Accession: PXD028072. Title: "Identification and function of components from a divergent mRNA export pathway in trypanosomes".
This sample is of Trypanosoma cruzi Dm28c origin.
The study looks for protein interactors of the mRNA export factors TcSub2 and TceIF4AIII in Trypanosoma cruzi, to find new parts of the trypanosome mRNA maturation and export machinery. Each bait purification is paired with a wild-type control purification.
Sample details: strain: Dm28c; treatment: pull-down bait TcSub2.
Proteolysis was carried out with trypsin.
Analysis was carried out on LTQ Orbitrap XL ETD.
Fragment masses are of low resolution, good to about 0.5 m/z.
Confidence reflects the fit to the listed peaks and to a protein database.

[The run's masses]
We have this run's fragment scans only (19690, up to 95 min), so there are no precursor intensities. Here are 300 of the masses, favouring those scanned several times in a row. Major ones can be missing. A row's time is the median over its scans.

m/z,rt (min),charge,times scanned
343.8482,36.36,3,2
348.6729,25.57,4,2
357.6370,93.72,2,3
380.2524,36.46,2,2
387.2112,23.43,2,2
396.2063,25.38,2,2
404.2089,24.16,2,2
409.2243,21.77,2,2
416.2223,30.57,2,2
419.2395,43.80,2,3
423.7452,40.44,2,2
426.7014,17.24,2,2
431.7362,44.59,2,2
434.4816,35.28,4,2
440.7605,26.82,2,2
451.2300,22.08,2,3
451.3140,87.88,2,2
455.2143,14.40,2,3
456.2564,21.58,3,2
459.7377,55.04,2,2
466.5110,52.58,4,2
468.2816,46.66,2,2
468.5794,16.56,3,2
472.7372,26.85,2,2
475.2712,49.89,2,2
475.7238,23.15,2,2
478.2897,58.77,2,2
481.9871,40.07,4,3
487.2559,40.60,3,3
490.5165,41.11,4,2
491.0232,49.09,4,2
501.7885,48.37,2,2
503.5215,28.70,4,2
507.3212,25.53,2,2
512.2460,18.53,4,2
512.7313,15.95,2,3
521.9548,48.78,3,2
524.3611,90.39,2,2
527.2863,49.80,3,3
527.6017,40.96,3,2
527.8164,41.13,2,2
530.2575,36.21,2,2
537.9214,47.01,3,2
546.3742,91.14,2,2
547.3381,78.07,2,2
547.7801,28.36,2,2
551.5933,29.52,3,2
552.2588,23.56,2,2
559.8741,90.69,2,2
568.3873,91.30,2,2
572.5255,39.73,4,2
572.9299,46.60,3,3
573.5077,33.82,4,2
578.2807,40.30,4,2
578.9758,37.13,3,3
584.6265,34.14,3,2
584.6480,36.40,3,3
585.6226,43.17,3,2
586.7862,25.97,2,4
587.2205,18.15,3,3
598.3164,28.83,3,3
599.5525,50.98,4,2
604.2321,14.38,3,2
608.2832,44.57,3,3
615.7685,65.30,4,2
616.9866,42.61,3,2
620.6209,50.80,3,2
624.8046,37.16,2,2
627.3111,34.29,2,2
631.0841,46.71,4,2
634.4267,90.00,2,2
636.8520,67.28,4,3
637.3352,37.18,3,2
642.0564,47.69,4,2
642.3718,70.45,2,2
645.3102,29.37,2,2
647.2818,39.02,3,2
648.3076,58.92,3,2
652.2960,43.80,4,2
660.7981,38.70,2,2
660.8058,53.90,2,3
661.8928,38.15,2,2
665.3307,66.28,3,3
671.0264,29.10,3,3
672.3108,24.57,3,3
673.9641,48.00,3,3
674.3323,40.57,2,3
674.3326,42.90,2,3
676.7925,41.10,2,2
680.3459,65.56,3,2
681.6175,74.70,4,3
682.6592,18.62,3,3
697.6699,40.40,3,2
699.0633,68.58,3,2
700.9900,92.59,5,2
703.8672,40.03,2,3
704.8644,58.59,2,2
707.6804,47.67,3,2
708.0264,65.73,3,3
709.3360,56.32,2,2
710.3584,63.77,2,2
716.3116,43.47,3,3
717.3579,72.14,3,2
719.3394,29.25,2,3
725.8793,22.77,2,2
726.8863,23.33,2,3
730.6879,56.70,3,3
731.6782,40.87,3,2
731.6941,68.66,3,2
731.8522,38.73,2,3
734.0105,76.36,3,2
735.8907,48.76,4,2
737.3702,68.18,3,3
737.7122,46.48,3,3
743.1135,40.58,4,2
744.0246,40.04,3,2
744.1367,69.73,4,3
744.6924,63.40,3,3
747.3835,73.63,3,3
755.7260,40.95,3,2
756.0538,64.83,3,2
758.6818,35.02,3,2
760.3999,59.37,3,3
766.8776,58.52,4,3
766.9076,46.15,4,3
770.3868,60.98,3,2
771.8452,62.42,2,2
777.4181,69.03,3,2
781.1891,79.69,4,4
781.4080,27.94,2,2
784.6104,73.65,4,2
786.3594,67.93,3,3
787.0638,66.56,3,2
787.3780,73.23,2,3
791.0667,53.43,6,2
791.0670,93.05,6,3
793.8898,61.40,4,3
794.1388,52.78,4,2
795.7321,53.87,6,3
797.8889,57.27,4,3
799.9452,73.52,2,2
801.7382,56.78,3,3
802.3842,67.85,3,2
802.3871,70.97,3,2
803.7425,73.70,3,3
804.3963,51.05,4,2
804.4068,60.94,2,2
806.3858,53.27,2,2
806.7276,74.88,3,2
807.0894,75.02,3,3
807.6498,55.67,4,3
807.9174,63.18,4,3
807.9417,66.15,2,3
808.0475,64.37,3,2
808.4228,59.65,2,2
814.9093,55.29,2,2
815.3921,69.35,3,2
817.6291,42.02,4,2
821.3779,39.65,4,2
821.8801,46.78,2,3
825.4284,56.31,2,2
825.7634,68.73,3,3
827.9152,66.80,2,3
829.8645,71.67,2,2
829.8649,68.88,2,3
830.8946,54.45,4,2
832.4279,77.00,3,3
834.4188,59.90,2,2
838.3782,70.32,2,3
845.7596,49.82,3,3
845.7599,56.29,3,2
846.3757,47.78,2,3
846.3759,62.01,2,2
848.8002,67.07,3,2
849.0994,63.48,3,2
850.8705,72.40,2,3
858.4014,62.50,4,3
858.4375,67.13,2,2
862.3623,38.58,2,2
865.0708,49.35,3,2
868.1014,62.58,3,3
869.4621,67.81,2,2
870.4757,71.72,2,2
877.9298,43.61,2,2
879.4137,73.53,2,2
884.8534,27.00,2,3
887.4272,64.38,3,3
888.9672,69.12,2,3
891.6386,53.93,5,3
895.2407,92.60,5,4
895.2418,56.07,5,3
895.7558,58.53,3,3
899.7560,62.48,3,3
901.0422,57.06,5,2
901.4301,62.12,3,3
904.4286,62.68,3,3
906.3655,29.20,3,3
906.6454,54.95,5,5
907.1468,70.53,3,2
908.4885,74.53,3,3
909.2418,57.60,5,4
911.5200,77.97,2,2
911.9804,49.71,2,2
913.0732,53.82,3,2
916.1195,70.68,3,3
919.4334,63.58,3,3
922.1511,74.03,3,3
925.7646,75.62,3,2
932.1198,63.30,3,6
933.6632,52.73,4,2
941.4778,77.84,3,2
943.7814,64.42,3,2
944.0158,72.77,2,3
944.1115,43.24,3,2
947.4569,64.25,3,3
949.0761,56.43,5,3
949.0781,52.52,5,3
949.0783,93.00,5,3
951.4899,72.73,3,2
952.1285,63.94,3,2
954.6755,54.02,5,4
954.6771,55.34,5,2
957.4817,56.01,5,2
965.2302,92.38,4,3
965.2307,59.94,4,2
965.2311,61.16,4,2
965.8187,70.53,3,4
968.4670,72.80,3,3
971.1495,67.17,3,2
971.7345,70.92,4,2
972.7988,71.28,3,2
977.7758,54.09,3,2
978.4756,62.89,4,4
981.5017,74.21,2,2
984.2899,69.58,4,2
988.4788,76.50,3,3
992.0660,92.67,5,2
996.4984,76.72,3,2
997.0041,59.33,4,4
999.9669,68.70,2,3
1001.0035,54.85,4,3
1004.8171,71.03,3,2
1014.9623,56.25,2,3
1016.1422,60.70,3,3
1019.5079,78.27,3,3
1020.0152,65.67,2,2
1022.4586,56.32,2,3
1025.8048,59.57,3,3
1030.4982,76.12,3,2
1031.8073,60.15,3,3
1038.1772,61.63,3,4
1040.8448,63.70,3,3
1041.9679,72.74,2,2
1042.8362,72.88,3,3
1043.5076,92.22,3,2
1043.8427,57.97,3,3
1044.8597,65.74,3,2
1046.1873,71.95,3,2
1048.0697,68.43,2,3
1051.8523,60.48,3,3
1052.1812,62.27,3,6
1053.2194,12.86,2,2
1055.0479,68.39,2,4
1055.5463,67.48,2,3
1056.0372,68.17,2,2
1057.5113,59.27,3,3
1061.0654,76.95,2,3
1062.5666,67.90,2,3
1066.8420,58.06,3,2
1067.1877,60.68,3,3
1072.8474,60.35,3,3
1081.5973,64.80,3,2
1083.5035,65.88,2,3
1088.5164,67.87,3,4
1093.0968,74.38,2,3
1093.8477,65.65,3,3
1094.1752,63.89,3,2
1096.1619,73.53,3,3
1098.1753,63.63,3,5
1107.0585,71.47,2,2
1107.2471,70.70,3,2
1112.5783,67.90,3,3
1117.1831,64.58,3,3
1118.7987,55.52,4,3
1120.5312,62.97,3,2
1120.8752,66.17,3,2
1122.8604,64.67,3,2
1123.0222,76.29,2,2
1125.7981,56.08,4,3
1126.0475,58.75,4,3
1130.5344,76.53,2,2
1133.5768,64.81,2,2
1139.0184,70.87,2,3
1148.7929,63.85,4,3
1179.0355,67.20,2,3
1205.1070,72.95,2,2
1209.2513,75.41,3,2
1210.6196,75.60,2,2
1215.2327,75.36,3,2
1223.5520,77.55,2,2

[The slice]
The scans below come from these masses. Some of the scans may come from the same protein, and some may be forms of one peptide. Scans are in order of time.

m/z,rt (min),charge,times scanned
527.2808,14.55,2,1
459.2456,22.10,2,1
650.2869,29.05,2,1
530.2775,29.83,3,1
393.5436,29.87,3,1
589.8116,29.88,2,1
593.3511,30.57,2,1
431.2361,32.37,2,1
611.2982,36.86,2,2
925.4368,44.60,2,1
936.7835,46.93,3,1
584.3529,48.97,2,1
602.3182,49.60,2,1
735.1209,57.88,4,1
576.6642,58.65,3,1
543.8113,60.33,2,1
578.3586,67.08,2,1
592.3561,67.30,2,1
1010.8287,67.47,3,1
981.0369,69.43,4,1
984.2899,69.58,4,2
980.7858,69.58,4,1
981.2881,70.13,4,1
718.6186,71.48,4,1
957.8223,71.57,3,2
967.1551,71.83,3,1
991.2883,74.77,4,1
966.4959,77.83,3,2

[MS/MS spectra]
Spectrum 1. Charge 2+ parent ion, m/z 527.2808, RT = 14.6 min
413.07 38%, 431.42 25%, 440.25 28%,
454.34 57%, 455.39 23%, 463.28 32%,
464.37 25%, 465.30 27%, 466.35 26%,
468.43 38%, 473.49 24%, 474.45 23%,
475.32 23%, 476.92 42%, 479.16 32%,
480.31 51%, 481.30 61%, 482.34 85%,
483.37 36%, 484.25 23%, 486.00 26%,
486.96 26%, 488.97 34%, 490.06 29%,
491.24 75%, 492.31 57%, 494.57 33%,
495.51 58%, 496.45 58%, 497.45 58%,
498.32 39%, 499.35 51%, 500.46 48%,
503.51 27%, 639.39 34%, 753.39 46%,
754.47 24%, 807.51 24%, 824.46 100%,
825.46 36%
Leading candidate: TKANGQHAAR
Probability: 99%
Alternative assignments: none
From: Putative 40S ribosomal protein S23 (C3747_7g2031c, A0A2V2WM88)
Annotated peaks: 454.34 y4, 455.39 y4+i, 476.92 y9^2, 639.39 y6, 753.39 y7, 754.47 y7+i, 807.51 y8-NH3, 824.46 y8, 825.46 y8+i

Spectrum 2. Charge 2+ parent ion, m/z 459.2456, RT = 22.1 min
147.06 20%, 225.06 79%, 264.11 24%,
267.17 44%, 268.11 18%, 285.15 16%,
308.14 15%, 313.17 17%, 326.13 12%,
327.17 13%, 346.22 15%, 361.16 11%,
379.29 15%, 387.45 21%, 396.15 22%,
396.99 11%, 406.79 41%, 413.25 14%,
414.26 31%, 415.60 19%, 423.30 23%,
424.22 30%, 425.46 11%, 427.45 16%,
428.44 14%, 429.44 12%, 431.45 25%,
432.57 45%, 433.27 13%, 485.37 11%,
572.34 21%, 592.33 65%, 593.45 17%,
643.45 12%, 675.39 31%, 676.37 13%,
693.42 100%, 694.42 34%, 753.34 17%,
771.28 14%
Leading candidate: SHTFVAQK
Probability: 99%
Alternative assignments: none
From: Putative 40S ribosomal protein S23 (C3747_7g2031c, A0A2V2WM88)
Annotated peaks: 147.06 y1, 225.06 b2, 308.14 b3-H2O, 326.13 b3, 346.22 y3, 572.34 b5, 592.33 y5, 593.45 y5+i, 643.45 b6, 693.42 y6, 694.42 y6+i, 753.34 b7-H2O, 771.28 b7

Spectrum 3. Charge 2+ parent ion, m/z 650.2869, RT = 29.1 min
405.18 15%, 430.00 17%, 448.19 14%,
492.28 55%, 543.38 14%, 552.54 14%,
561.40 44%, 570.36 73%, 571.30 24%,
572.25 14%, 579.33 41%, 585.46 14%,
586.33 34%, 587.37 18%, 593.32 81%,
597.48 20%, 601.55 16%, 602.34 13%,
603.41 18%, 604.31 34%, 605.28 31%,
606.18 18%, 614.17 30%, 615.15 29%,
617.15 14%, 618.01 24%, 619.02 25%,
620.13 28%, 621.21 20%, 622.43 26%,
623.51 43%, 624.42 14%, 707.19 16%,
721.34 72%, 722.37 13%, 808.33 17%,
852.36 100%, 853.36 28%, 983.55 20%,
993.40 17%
Leading candidate: AASSMMQTSTER
Probability: 99%
Alternative assignments: none
From: SKI-interacting protein SKIP SNW domain-containing protein (C4B63_26g258, A0A2V2VGZ5)
Annotated peaks: 405.18 y3, 448.19 b5, 492.28 y4, 579.33 b6 or y10^2, 593.32 y5, 707.19 b7, 721.34 y6, 722.37 y6+i, 808.33 b8, 852.36 y7, 853.36 y7+i, 983.55 y8

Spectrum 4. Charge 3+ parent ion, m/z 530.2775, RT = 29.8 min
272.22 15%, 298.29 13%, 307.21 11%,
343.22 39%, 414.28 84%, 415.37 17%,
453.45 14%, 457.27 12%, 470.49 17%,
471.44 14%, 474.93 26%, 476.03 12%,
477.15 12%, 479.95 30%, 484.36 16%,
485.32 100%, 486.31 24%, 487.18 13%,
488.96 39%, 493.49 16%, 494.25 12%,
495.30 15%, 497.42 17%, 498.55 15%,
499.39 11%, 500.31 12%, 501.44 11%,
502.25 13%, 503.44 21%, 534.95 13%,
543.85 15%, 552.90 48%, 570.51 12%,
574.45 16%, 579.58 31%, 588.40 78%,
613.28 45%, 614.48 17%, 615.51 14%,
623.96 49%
Leading candidate: GPLPHGATSSAQAAAPR
Probability: 99%
Alternative assignments: none
From: Ubiquitin-like protein (TCDM_06868, V5AVM2)
Annotated peaks: 272.22 y2, 343.22 y3, 414.28 y4, 415.37 y4+i, 453.45 b10^2, 485.32 y5, 486.31 y5+i, 488.96 b11^2, 502.25 b5, 552.90 b12^2, 588.40 b13^2, 613.28 y6, 614.48 y6+i, 623.96 b14^2

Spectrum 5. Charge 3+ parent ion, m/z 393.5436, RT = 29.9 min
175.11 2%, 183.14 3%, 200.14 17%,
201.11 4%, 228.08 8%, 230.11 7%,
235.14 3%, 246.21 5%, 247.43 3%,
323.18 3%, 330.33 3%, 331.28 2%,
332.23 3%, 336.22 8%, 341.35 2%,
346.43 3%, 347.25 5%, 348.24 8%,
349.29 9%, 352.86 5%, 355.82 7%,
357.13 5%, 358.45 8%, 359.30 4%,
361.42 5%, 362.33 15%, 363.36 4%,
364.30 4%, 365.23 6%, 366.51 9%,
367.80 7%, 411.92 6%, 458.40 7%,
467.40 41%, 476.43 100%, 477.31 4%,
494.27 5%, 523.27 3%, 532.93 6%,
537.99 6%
Leading candidate: NIEKAETFAR
Probability: 99%
Alternative assignments: none
From: malate dehydrogenase (C4B63_4g486, A0A2V2VYM0)
Annotated peaks: 175.11 y1, 200.14 a2, 228.08 b2, 246.21 y2, 357.13 b3, 467.40 b8^2, 476.43 y8^2, 494.27 y4

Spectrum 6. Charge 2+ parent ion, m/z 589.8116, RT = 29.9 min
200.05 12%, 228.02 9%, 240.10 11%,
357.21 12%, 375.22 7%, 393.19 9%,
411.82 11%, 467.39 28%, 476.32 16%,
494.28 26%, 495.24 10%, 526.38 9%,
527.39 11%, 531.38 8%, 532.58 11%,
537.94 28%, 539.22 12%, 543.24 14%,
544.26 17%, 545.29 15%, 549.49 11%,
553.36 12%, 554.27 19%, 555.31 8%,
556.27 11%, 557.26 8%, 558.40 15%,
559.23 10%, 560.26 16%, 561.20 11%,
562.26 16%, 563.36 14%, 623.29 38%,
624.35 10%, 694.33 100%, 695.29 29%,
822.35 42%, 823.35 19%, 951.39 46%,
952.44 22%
Same neutral mass as scan 5, in a different charge state and at about the same time. Recurring here: scan 5's b2, b3 and y4.
Leading candidate: NIEKAETFAR
Probability: 99%
Alternative assignments: none
From: malate dehydrogenase (C4B63_4g486, A0A2V2VYM0)
Annotated peaks: 200.05 a2, 228.02 b2, 357.21 b3, 375.22 y3-H2O, 393.19 y3, 411.82 y7^2, 476.32 y8^2 or y4-H2O, 494.28 y4, 495.24 y4+i, 539.22 b5-NH3, 556.27 b5, 623.29 y5, 624.35 y5+i, 694.33 y6, 695.29 y6+i, 822.35 y7, 823.35 y7+i, 951.39 y8, 952.44 y8+i

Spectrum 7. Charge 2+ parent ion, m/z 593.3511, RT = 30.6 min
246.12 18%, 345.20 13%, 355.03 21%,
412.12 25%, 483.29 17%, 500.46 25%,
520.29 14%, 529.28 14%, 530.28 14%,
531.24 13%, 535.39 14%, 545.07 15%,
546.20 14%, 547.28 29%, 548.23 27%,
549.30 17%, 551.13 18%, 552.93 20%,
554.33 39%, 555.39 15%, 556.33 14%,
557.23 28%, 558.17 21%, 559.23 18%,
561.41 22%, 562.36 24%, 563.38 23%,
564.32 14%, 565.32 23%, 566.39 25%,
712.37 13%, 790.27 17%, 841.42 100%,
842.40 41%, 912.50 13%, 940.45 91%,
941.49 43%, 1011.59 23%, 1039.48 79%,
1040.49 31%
Leading candidate: RVQVAGTEVVK
Probability: 99%
Alternative assignments: none
From: malate dehydrogenase (C4B63_4g486, A0A2V2VYM0)
Annotated peaks: 246.12 y2, 345.20 y3, 483.29 b4, 520.29 b10^2, 554.33 b5, 555.39 b5+i, 712.37 b7, 841.42 b8, 842.40 b8+i, 912.50 y9-H2O or a9, 940.45 b9, 941.49 b9+i, 1011.59 a10 or y10-H2O, 1039.48 b10, 1040.49 b10+i

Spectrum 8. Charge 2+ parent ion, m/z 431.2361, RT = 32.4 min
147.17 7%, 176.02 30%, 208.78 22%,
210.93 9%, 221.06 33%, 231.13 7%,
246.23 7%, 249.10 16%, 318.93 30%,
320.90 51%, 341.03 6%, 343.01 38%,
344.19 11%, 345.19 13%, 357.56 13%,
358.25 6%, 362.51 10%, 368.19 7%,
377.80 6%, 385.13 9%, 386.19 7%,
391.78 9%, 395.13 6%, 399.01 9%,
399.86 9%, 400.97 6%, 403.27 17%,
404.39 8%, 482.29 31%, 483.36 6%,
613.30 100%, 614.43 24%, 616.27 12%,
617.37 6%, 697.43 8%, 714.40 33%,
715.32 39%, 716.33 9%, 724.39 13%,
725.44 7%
Leading candidate: FTMHVVK
Probability: 99%
Alternative assignments: none
From: malate dehydrogenase (C4B63_4g486, A0A2V2VYM0)
Annotated peaks: 147.17 y1, 221.06 a2, 231.13 b2-H2O, 246.23 y2, 249.10 b2, 345.19 y3, 482.29 y4, 483.36 y4+i, 613.30 y5, 614.43 y5+i, 616.27 b5, 617.37 b5+i, 714.40 y6, 715.32 b6, 716.33 b6+i

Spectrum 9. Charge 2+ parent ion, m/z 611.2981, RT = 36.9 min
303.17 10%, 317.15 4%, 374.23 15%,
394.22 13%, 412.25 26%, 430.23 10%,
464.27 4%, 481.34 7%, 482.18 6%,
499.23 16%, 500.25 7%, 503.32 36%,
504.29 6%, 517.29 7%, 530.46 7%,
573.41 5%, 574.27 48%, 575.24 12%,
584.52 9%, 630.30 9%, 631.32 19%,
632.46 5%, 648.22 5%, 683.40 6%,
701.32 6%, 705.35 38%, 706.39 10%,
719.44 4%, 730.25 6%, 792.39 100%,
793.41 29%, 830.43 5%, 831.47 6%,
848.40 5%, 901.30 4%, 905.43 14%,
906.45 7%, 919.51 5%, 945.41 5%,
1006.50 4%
Leading candidate: GSATLSMAEAGAR
Probability: 99%
Alternative assignments: none
From: malate dehydrogenase (C4B63_4g486, A0A2V2VYM0)
Annotated peaks: 303.17 y3, 317.15 b4, 374.23 y4, 412.25 b5-H2O, 430.23 b5, 499.23 b6-H2O, 500.25 b6-H2O+i, 503.32 y5, 504.29 y5+i, 517.29 b6, 574.27 y6, 575.24 y6+i, 630.30 b7-H2O, 631.32 b7-NH3, 632.46 b7-NH3+i, 648.22 b7, 701.32 b8-H2O, 705.35 y7, 706.39 y7+i, 719.44 b8, 792.39 y8, 793.41 y8+i, 830.43 b9-H2O, 848.40 b9, 905.43 y9, 906.45 y9+i, 919.51 b10, 1006.50 y10

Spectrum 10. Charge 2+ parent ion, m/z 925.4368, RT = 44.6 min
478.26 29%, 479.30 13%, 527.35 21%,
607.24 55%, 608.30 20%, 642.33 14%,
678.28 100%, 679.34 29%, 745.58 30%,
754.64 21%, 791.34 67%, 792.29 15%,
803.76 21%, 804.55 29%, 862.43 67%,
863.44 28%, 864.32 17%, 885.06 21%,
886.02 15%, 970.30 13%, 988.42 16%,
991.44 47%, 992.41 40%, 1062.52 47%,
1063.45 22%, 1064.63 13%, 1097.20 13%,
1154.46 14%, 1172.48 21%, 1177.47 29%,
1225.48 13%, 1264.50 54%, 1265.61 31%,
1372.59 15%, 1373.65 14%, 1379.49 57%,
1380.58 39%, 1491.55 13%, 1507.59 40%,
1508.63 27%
Leading candidate: GSVVQDSDAEALAETTEK
Probability: 99%
Alternative assignments: none
From: SKI-interacting protein SKIP SNW domain-containing protein (C4B63_26g258, A0A2V2VGZ5)
Annotated peaks: 478.26 y4, 607.24 y5, 608.30 y5+i, 678.28 y6, 679.34 y6+i, 791.34 y7, 792.29 y7+i, 803.76 y15^2, 862.43 y8, 863.44 y8+i, 970.30 b10-H2O, 988.42 b10, 991.44 y9, 1062.52 y10, 1063.45 y10+i, 1154.46 b12-H2O, 1172.48 b12, 1177.47 y11, 1225.48 b13-H2O, 1264.50 y12, 1265.61 y12+i, 1372.59 b14, 1373.65 b14+i, 1379.49 y13, 1380.58 y13+i, 1507.59 y14, 1508.63 y14+i

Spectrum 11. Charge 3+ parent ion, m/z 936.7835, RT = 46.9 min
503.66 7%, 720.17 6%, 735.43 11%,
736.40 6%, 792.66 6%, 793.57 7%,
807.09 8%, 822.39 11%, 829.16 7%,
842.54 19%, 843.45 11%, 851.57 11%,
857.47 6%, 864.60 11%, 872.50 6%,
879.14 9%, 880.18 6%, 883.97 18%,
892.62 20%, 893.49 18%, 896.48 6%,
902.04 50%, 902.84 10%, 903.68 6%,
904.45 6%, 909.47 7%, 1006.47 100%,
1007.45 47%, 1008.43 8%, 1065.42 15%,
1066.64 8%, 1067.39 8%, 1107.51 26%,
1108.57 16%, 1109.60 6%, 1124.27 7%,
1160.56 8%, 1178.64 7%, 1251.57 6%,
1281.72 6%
Leading candidate: TVDEAAAGGHGVSVTDYATPSSPSYLGAK
Probability: 90%
Alternative assignments: none
From: SKI-interacting protein SKIP SNW domain-containing protein (C4B63_26g258, A0A2V2VGZ5)
Annotated peaks: 503.66 y10^2, 735.43 y7, 736.40 y7+i, 822.39 y8, 829.16 y16^2, 842.54 b18-H2O^2, 851.57 b18^2, 872.50 y17^2, 902.04 b19^2, 909.47 y9, 1006.47 y10, 1007.45 y10+i, 1065.42 b12, 1107.51 y11, 1108.57 y11+i, 1160.56 y12-H2O, 1178.64 y12, 1251.57 b14

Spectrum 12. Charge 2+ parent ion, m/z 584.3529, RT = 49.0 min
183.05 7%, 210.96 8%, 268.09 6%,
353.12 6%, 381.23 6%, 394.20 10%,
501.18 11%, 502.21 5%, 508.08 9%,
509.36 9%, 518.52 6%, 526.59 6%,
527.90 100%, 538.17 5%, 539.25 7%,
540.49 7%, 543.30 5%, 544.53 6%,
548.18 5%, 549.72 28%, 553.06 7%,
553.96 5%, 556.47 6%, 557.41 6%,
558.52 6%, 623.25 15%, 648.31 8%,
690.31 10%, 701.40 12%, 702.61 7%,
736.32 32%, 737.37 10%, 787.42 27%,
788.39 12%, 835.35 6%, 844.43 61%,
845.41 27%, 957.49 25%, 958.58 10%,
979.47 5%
Leading candidate: LPIGPITTVEK
Probability: 99%
Alternative assignments: none
From: malate dehydrogenase (C4B63_4g486, A0A2V2VYM0)
Annotated peaks: 183.05 a2, 210.96 b2, 353.12 a4, 381.23 b4, 394.20 y7^2, 527.90 y10^2, 690.31 y6, 787.42 y7, 788.39 y7+i, 844.43 y8, 845.41 y8+i, 957.49 y9, 958.58 y9+i

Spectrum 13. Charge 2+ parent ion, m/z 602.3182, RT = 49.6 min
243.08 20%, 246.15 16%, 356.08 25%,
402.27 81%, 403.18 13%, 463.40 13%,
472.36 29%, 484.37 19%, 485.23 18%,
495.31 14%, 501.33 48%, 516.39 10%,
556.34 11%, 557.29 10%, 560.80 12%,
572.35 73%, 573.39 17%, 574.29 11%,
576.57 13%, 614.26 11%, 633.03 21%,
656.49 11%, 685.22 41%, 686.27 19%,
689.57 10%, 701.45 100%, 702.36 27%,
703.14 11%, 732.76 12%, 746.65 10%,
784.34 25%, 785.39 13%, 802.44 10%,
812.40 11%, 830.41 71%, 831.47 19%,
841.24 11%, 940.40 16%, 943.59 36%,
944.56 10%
Leading candidate: EMLEEAVGVVK
Probability: 99%
Alternative assignments: none
From: malate dehydrogenase (C4B63_4g486, A0A2V2VYM0)
Annotated peaks: 243.08 b2-H2O, 246.15 y2, 356.08 b3-H2O, 402.27 y4, 403.18 y4+i, 472.36 y9^2, 501.33 y5, 572.35 y6, 573.39 y6+i, 614.26 b5-H2O, 685.22 b6-H2O, 686.27 b6-H2O+i, 701.45 y7, 702.36 y7+i, 784.34 b7-H2O, 785.39 b7-H2O+i, 802.44 b7, 812.40 y8-H2O, 830.41 y8, 831.47 y8+i, 940.40 b9-H2O, 943.59 y9, 944.56 y9+i

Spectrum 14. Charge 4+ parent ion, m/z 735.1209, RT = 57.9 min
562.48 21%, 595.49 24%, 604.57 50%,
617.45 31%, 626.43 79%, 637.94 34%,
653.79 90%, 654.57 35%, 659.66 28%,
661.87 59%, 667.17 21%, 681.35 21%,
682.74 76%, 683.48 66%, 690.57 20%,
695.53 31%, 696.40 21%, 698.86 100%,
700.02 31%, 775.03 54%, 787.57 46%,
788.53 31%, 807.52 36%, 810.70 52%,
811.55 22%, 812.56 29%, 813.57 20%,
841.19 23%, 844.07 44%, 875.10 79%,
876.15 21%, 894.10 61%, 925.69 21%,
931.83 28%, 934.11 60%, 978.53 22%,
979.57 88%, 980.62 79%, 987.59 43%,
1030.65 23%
Leading candidate: LGLDHDEAQPLEAALLEDEAPHAVVER
Probability: 90%
Alternative assignments: none
From: DUF7623 domain-containing protein (C3747_465g27, A0A2V2UUS4)
Annotated peaks: 595.49 b11^2, 695.53 b13^2, 775.03 y14^2, 787.57 b15^2, 807.52 y7, 810.70 y15^2, 844.07 b16^2, 875.10 y16^2, 931.83 y17^2, 979.57 b9, 1030.65 b19^2

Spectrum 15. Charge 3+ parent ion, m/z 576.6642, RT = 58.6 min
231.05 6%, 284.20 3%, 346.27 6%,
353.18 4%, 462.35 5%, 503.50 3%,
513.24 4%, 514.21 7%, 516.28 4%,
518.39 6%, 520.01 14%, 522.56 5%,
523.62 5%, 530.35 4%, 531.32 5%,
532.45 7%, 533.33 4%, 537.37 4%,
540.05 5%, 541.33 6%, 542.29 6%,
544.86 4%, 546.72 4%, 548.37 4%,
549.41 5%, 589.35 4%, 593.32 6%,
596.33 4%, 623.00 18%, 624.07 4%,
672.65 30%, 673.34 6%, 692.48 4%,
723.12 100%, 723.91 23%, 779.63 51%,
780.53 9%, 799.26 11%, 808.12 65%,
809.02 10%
Leading candidate: LGITVEALEADKDLLK
Probability: 90%
Alternative assignments: none
From: SKI-interacting protein SKIP SNW domain-containing protein (C4B63_26g258, A0A2V2VGZ5)
Annotated peaks: 284.20 b3, 520.01 y14^3, 623.00 y11^2, 672.65 y12^2, 723.12 y13^2, 779.63 y14^2, 799.26 y15-H2O^2 or y15-NH3^2, 808.12 y15^2

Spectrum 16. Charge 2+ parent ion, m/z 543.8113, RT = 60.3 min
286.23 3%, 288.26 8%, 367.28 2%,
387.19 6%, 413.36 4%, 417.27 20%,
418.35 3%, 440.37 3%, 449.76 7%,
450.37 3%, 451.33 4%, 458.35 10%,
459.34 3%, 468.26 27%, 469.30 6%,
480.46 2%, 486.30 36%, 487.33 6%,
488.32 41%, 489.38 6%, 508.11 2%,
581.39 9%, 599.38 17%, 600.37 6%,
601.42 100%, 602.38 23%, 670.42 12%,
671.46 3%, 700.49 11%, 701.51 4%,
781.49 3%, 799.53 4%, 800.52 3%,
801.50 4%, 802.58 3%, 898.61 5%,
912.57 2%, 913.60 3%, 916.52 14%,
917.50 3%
Leading candidate: SLADVLAELR
Probability: 99%
Alternative assignments: none
From: NUP-1 protein (ECC02_006579, A0A7J6Y1Q5)
Annotated peaks: 288.26 y2, 387.19 b4, 417.27 y3, 418.35 y3+i, 458.35 a5, 468.26 b5-H2O, 469.30 b5-H2O+i, 486.30 b5, 487.33 b5+i, 488.32 y4, 489.38 y4+i, 581.39 b6-H2O, 599.38 b6, 600.37 b6+i, 601.42 y5, 602.38 y5+i, 670.42 b7, 671.46 b7+i, 700.49 y6, 701.51 y6+i, 781.49 b8-H2O, 799.53 b8, 800.52 b8+i, 912.57 b9

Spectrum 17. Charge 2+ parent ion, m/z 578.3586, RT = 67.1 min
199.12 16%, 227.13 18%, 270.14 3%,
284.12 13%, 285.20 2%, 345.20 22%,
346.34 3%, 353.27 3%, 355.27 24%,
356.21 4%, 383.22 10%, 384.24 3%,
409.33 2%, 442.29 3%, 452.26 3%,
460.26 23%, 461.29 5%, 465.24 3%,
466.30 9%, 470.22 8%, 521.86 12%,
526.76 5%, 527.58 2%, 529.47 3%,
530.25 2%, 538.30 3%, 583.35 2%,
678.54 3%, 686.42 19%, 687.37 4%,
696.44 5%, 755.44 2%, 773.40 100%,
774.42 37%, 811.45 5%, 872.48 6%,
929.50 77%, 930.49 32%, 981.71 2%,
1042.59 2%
Leading candidate: LLGVSLLDGLR
Probability: 99%
Alternative assignments: none
From: malate dehydrogenase (C4B63_4g486, A0A2V2VYM0)
Annotated peaks: 199.12 a2, 227.13 b2, 270.14 y2-H2O, 284.12 b3, 345.20 y3, 355.27 a4, 383.22 b4, 384.24 b4+i, 452.26 b5-H2O, 460.26 y4, 461.29 y4+i, 465.24 y9^2, 470.22 b5, 521.86 y10^2, 583.35 b6, 678.54 b7-H2O, 686.42 y6, 687.37 y6+i, 696.44 b7, 755.44 y7-H2O, 773.40 y7, 774.42 y7+i, 811.45 b8, 872.48 y8, 929.50 y9, 930.49 y9+i, 981.71 b10, 1042.59 y10

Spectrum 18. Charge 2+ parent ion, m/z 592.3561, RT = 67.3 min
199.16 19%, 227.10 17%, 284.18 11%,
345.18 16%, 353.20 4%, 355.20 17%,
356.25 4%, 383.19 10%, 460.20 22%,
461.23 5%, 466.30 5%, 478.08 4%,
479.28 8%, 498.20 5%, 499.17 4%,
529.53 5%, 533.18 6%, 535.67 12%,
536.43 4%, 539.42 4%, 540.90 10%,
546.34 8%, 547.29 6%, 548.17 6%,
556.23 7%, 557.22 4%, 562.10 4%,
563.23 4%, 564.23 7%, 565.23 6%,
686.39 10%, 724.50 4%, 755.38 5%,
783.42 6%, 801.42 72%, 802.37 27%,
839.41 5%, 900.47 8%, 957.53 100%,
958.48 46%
Relative to scan 17, this peptide measures about 27.99 Da heavier. The peaks in common include that scan's b2, b3, b4, y3, y4 and y6. Shifted by that mass: that scan's b5 to 498.20, b7 to 724.50, b8 to 839.41, y7 to 801.42, y8 to 900.47.
Leading candidate: LLGVS(+27.99)LLDGLR
Probability: 90%
Alternative assignments: none
From: malate dehydrogenase (C4B63_4g486, A0A2V2VYM0)
Annotated peaks: 199.16 a2, 227.10 b2, 284.18 b3, 345.18 y3, 355.20 a4, 383.19 b4, 460.20 y4, 461.23 y4+i, 479.28 y9^2, 498.20 b5, 535.67 y10^2, 556.23 y5-NH3, 686.39 y6, 724.50 b7, 783.42 y7-H2O, 801.42 y7, 802.37 y7+i, 839.41 b8, 900.47 y8, 957.53 y9, 958.48 y9+i

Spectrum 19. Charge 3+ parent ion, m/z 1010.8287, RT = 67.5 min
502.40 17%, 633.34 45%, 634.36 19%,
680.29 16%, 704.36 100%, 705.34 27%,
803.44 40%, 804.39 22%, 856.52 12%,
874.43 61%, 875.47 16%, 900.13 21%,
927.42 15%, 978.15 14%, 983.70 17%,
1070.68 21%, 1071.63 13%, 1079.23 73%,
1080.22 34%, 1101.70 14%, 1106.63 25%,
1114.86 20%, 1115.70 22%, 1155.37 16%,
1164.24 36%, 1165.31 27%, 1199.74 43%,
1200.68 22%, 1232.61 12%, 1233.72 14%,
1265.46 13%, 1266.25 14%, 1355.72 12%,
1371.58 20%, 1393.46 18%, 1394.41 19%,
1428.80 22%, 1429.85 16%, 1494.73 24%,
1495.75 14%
Leading candidate: LAQQADTQAGSGGGISEQVMNLAVAMQQAR
Probability: 90%
Alternative assignments: none
From: SKI-interacting protein SKIP SNW domain-containing protein (C4B63_26g258, A0A2V2VGZ5)
Annotated peaks: 502.40 y4, 633.34 y5, 634.36 y5+i, 704.36 y6, 705.34 y6+i, 803.44 y7, 804.39 y7+i, 856.52 b8, 874.43 y8, 875.47 y8+i, 900.13 b19^2, 927.42 b9, 1079.23 b22^2, 1101.70 y10, 1114.86 b23^2, 1155.37 b24-H2O^2, 1164.24 b24^2, 1199.74 b25^2, 1232.61 y11, 1265.46 b26^2, 1355.72 b15, 1393.46 b28^2, 1428.80 b29^2

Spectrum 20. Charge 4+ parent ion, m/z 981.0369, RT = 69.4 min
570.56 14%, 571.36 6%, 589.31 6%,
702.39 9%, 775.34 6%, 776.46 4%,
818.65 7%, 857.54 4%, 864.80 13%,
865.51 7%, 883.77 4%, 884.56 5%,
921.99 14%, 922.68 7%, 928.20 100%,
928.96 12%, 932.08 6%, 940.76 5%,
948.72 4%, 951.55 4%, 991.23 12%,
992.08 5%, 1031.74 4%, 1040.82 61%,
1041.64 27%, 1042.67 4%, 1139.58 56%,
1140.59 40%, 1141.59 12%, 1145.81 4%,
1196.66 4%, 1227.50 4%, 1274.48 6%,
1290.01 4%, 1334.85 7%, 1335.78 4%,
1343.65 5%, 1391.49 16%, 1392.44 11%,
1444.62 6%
Leading candidate: HPLVVPYVPVVGGHSDITIVPLYSQIPGPLPDESSLK with an M+1 precursor
Probability: 90%
Alternative assignments: none
From: malate dehydrogenase (C4B63_4g486, A0A2V2VYM0)
Annotated peaks: 570.56 y11^2, 775.34 y7, 921.99 b26-H2O^3, 928.20 b26^3, 991.23 b19^2, 1031.74 b20-H2O^2, 1040.82 b20^2, 1139.58 y11, 1140.59 y11+i, 1145.81 b22^2, 1227.50 b23^2, 1334.85 b25^2, 1391.49 b26^2

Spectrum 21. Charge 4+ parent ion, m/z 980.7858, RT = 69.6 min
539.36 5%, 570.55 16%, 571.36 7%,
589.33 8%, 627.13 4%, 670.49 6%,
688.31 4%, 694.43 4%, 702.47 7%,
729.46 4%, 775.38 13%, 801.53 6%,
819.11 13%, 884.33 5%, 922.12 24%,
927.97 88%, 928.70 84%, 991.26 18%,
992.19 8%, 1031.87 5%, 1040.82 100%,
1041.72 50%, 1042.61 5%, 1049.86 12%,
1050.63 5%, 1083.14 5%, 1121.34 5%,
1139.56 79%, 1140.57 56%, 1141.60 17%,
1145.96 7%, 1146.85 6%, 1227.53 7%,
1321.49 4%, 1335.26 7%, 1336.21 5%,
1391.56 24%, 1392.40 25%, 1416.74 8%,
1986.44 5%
Leading candidate: HPLVVPYVPVVGGHSDITIVPLYSQIPGPLPDESSLK
Probability: 90%
Alternative assignments: none
From: malate dehydrogenase (C4B63_4g486, A0A2V2VYM0)
Annotated peaks: 570.55 y11^2, 627.13 y12^2, 775.38 y7, 922.12 b26-H2O^3, 927.97 b26^3, 991.26 b19^2, 1040.82 b20^2, 1139.56 y11, 1140.57 y11+i, 1145.96 b22^2, 1227.53 b23^2, 1391.56 b26^2

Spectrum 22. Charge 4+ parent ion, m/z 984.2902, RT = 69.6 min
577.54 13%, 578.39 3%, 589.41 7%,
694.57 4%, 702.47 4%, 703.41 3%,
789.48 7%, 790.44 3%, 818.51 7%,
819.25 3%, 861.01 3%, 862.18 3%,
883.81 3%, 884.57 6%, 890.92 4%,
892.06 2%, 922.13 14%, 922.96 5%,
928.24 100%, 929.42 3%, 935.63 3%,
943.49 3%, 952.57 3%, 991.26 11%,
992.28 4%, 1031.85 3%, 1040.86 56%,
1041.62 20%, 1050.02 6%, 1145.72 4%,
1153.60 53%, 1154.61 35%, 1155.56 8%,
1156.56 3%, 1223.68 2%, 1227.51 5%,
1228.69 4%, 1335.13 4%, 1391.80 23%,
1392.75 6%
Leading candidate: HPLVVPYVPVVGGHSDITIVPLYSQIPGPLPDESTLK
Probability: 90%
Alternative assignments: none
From: a variant or close relative of malate dehydrogenase (C4B63_4g486, A0A2V2VYM0)
Annotated peaks: 577.54 y5 or y11^2, 789.48 y7, 790.44 y7+i, 922.13 b26-H2O^3, 928.24 b26^3 or y17^2, 991.26 b19^2, 1040.86 b20^2, 1145.72 b22^2, 1153.60 y11, 1154.61 y11+i, 1227.51 b23^2

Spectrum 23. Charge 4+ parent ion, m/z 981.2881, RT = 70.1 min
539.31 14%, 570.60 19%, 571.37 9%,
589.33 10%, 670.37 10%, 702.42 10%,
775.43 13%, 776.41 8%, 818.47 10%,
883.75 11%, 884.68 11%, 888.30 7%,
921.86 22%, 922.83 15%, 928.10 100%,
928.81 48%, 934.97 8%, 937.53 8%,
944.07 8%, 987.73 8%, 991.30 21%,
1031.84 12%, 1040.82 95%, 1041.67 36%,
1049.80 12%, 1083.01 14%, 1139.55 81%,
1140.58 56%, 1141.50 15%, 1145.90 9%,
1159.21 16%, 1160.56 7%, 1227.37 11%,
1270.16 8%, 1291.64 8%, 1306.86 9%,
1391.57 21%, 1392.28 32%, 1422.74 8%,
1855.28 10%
Leading candidate: HPLVVPYVPVVGGHSDITIVPLYSQIPGPLPDESSLK with an M+2 precursor
Probability: 90%
Alternative assignments: none
From: malate dehydrogenase (C4B63_4g486, A0A2V2VYM0)
Annotated peaks: 570.60 y11^2, 775.43 y7, 776.41 y7+i, 818.47 b23^3 or b16-H2O^2, 888.30 y8, 928.10 b26^3, 991.30 b19^2, 1031.84 b20-H2O^2, 1040.82 b20^2, 1139.55 y11, 1140.58 y11+i, 1145.90 b22^2, 1227.37 b23^2, 1391.57 b26^2

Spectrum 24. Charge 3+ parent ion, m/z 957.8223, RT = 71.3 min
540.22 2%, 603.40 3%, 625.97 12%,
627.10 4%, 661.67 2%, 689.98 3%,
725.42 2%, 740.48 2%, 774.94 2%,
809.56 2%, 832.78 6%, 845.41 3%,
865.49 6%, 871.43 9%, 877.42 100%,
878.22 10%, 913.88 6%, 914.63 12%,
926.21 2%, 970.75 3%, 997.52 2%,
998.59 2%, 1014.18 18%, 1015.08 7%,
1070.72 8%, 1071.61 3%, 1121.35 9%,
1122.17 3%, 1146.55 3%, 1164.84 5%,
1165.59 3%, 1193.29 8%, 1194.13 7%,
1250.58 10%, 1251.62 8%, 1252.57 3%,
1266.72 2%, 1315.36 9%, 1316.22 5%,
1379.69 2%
Leading candidate: ELPFGSTLSLYDVAGAPGVAADLSHIDR
Probability: 99%
Alternative assignments: none
From: malate dehydrogenase (C4B63_4g486, A0A2V2VYM0)
Annotated peaks: 540.22 y4, 625.97 y12^2, 689.98 y14^2, 725.42 y15^2, 740.48 y6, 774.94 y16^2, 845.41 b8, 871.43 y26-H2O^3 or y26-NH3^3, 877.42 y26^3, 913.88 y18^2, 970.75 y19^2, 997.52 y9, 1014.18 y20^2, 1070.72 y21^2, 1121.35 y22^2, 1164.84 y23^2, 1193.29 y24^2, 1250.58 y12, 1251.62 y12+i, 1266.72 y25^2, 1315.36 y26^2

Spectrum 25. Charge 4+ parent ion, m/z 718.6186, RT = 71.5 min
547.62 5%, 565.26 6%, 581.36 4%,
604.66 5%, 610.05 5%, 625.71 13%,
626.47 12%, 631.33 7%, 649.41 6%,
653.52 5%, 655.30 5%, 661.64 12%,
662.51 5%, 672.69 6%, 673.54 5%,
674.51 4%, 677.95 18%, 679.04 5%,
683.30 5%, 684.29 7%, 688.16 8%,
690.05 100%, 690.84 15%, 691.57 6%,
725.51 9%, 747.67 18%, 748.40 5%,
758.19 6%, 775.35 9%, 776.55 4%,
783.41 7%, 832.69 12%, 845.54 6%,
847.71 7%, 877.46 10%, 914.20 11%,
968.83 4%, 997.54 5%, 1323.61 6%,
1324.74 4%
Same neutral mass as scan 24, at another charge and at about the same time. Recurring here: that scan's b8, y9, y12^2, y14^2, y15^2, y16^2, y18^2 and y26^3.
Leading candidate: ELPFGSTLSLYDVAGAPGVAADLSHIDR
Probability: 90%
Alternative assignments: none
From: malate dehydrogenase (C4B63_4g486, A0A2V2VYM0)
Annotated peaks: 625.71 y12^2, 631.33 b6, 661.64 y13^2, 690.05 y14^2, 725.51 y15^2, 747.67 b14^2, 775.35 y16^2, 832.69 y17^2, 845.54 b8, 877.46 y26^3, 914.20 y18^2, 997.54 y9, 1323.61 b12, 1324.74 b12+i

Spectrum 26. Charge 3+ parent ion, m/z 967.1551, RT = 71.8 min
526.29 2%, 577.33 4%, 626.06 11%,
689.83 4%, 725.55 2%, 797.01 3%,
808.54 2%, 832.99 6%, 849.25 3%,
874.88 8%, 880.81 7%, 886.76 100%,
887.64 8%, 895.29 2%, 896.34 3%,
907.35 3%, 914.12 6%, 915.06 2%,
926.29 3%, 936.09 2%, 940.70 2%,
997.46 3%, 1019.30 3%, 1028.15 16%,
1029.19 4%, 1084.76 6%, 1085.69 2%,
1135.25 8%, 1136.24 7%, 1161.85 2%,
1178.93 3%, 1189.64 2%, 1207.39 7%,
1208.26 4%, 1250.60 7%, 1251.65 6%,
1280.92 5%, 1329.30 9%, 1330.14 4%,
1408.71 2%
Against scan 25, the neutral mass is about 28.00 Da heavier. Recurring here: that scan's y9, y12^2, y14^2, y15^2 and y18^2. Shifted by that mass, divided by the ion's charge: that scan's y26^3 to 886.76.
Leading candidate: ELPFGSTLS(+27.99)LYDVAGAPGVAADLSHIDR
Probability: 80%
Alternative assignments: another sequence or form, 20%
From: malate dehydrogenase (C4B63_4g486, A0A2V2VYM0), if the peptide is right
Annotated peaks: 526.29 b5-H2O, 577.33 y11^2, 626.06 y12^2, 689.83 y14^2, 725.55 y15^2, 886.76 y26^3, 914.12 y18^2, 926.29 y8, 997.46 y9, 1028.15 y20^2, 1084.76 y21^2, 1135.25 y22^2, 1207.39 y24^2, 1250.60 y12, 1251.65 y12+i, 1280.92 y25^2, 1329.30 y26^2

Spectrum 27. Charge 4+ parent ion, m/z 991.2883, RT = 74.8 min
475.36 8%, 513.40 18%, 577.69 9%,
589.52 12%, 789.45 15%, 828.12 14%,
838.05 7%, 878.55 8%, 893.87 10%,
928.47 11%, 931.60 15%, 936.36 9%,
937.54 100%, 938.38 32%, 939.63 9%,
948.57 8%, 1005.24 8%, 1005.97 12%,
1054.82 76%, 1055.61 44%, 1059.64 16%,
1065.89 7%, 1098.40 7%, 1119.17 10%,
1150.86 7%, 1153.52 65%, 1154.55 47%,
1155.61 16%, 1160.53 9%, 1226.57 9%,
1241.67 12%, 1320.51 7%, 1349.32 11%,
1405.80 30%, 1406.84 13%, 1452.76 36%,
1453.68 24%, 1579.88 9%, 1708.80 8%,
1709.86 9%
Leading candidate: no confident match

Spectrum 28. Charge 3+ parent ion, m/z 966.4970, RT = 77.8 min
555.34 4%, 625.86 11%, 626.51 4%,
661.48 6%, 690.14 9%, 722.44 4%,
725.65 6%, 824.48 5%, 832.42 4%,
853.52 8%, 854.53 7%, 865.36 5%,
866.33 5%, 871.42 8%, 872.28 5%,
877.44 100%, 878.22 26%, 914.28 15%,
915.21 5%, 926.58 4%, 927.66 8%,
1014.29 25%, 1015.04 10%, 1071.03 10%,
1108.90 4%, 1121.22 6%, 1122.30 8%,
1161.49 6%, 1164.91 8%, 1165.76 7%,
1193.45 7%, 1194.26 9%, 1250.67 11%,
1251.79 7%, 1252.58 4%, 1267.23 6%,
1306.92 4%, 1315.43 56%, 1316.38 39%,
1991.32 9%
Leading candidate: (+26.02)-ELPFGSTLSLYDVAGAPGVAADLSHIDR
Probability: 35%
Alternative assignments: another sequence or form, 65%
From: malate dehydrogenase (C4B63_4g486, A0A2V2VYM0), if the peptide is right
Annotated peaks: 555.34 y17^3, 625.86 y12^2, 661.48 y13^2, 690.14 y14^2, 722.44 y6-H2O, 725.65 y15^2, 824.48 b16^2, 832.42 y17^2, 853.52 b8-H2O, 871.42 b8, 872.28 b8+i, 877.44 y26^3, 914.28 y18^2, 926.58 y8, 1014.29 y20^2, 1071.03 y21^2 or b22-H2O^2, 1121.22 y22^2, 1164.91 y23^2, 1193.45 y24^2, 1250.67 y12, 1251.79 y12+i, 1315.43 y26^2

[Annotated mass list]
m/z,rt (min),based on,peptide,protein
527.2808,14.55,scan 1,TKANGQHAAR,Putative 40S ribosomal protein S23 (A0A2V2WM88)
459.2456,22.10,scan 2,SHTFVAQK,Putative 40S ribosomal protein S23 (A0A2V2WM88)
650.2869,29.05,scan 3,AASSMMQTSTER,SKI-interacting protein SKIP SNW domain-containing protein (A0A2V2VGZ5)
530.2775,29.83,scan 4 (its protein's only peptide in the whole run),GPLPHGATSSAQAAAPR,Ubiquitin-like protein (V5AVM2) (rests on one peptide)
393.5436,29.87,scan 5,NIEKAETFAR,malate dehydrogenase (A0A2V2VYM0)
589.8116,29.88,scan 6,NIEKAETFAR,malate dehydrogenase (A0A2V2VYM0)
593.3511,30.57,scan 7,RVQVAGTEVVK,malate dehydrogenase (A0A2V2VYM0)
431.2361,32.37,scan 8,FTMHVVK,malate dehydrogenase (A0A2V2VYM0)
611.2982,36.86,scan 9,GSATLSMAEAGAR,malate dehydrogenase (A0A2V2VYM0)
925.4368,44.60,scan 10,GSVVQDSDAEALAETTEK,SKI-interacting protein SKIP SNW domain-containing protein (A0A2V2VGZ5)
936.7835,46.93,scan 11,TVDEAAAGGHGVSVTDYATPSSPSYLGAK,SKI-interacting protein SKIP SNW domain-containing protein (A0A2V2VGZ5)
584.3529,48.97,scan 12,LPIGPITTVEK,malate dehydrogenase (A0A2V2VYM0)
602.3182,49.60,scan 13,EMLEEAVGVVK,malate dehydrogenase (A0A2V2VYM0)
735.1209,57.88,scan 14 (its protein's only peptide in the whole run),LGLDHDEAQPLEAALLEDEAPHAVVER,DUF7623 domain-containing protein (A0A2V2UUS4) (rests on one peptide)
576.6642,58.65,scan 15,LGITVEALEADKDLLK,SKI-interacting protein SKIP SNW domain-containing protein (A0A2V2VGZ5)
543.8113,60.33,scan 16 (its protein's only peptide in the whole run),SLADVLAELR,NUP-1 protein (A0A7J6Y1Q5) (rests on one peptide)
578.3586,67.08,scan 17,LLGVSLLDGLR,malate dehydrogenase (A0A2V2VYM0)
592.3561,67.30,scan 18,LLGVS(+27.99)LLDGLR,malate dehydrogenase (A0A2V2VYM0)
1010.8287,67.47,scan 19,LAQQADTQAGSGGGISEQVMNLAVAMQQAR,SKI-interacting protein SKIP SNW domain-containing protein (A0A2V2VGZ5)
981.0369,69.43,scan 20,HPLVVPYVPVVGGHSDITIVPLYSQIPGPLPDESSLK with an M+1 precursor,malate dehydrogenase (A0A2V2VYM0)
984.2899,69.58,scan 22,HPLVVPYVPVVGGHSDITIVPLYSQIPGPLPDESTLK,a variant or close relative of malate dehydrogenase (A0A2V2VYM0)
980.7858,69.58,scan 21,HPLVVPYVPVVGGHSDITIVPLYSQIPGPLPDESSLK,malate dehydrogenase (A0A2V2VYM0)
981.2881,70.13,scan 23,HPLVVPYVPVVGGHSDITIVPLYSQIPGPLPDESSLK with an M+2 precursor,malate dehydrogenase (A0A2V2VYM0)
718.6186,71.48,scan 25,ELPFGSTLSLYDVAGAPGVAADLSHIDR,malate dehydrogenase (A0A2V2VYM0)
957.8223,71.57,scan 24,ELPFGSTLSLYDVAGAPGVAADLSHIDR,malate dehydrogenase (A0A2V2VYM0)
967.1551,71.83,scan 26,ELPFGSTLS(+27.99)LYDVAGAPGVAADLSHIDR (uncertain),"malate dehydrogenase (A0A2V2VYM0), if the peptide is right"
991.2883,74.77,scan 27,no label,-
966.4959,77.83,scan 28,(+26.02)-ELPFGSTLSLYDVAGAPGVAADLSHIDR (only a guess),"malate dehydrogenase (A0A2V2VYM0), if the peptide is right"

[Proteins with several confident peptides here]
- Scans 1 and 2: 2 peptides of Putative 40S ribosomal protein S23 (C3747_7g2031c, A0A2V2WM88). These scans cover residues 2-11 and 30-37 of its 143 residues.
- Scans 3, 10, 11, 15 and 19: 5 peptides of SKI-interacting protein SKIP SNW domain-containing protein (C4B63_26g258, A0A2V2VGZ5). These scans cover residues 89-106, 209-238, 278-289 and 328-372 of its 468 residues.
- Scans 5, 6, 7, 8, 9, 12, 13, 17, 18, 20, 21, 22, 23, 24 and 25: 10 peptides of malate dehydrogenase (C4B63_4g486, A0A2V2VYM0) or of its close relatives. Scans 26 and 28 may belong here too.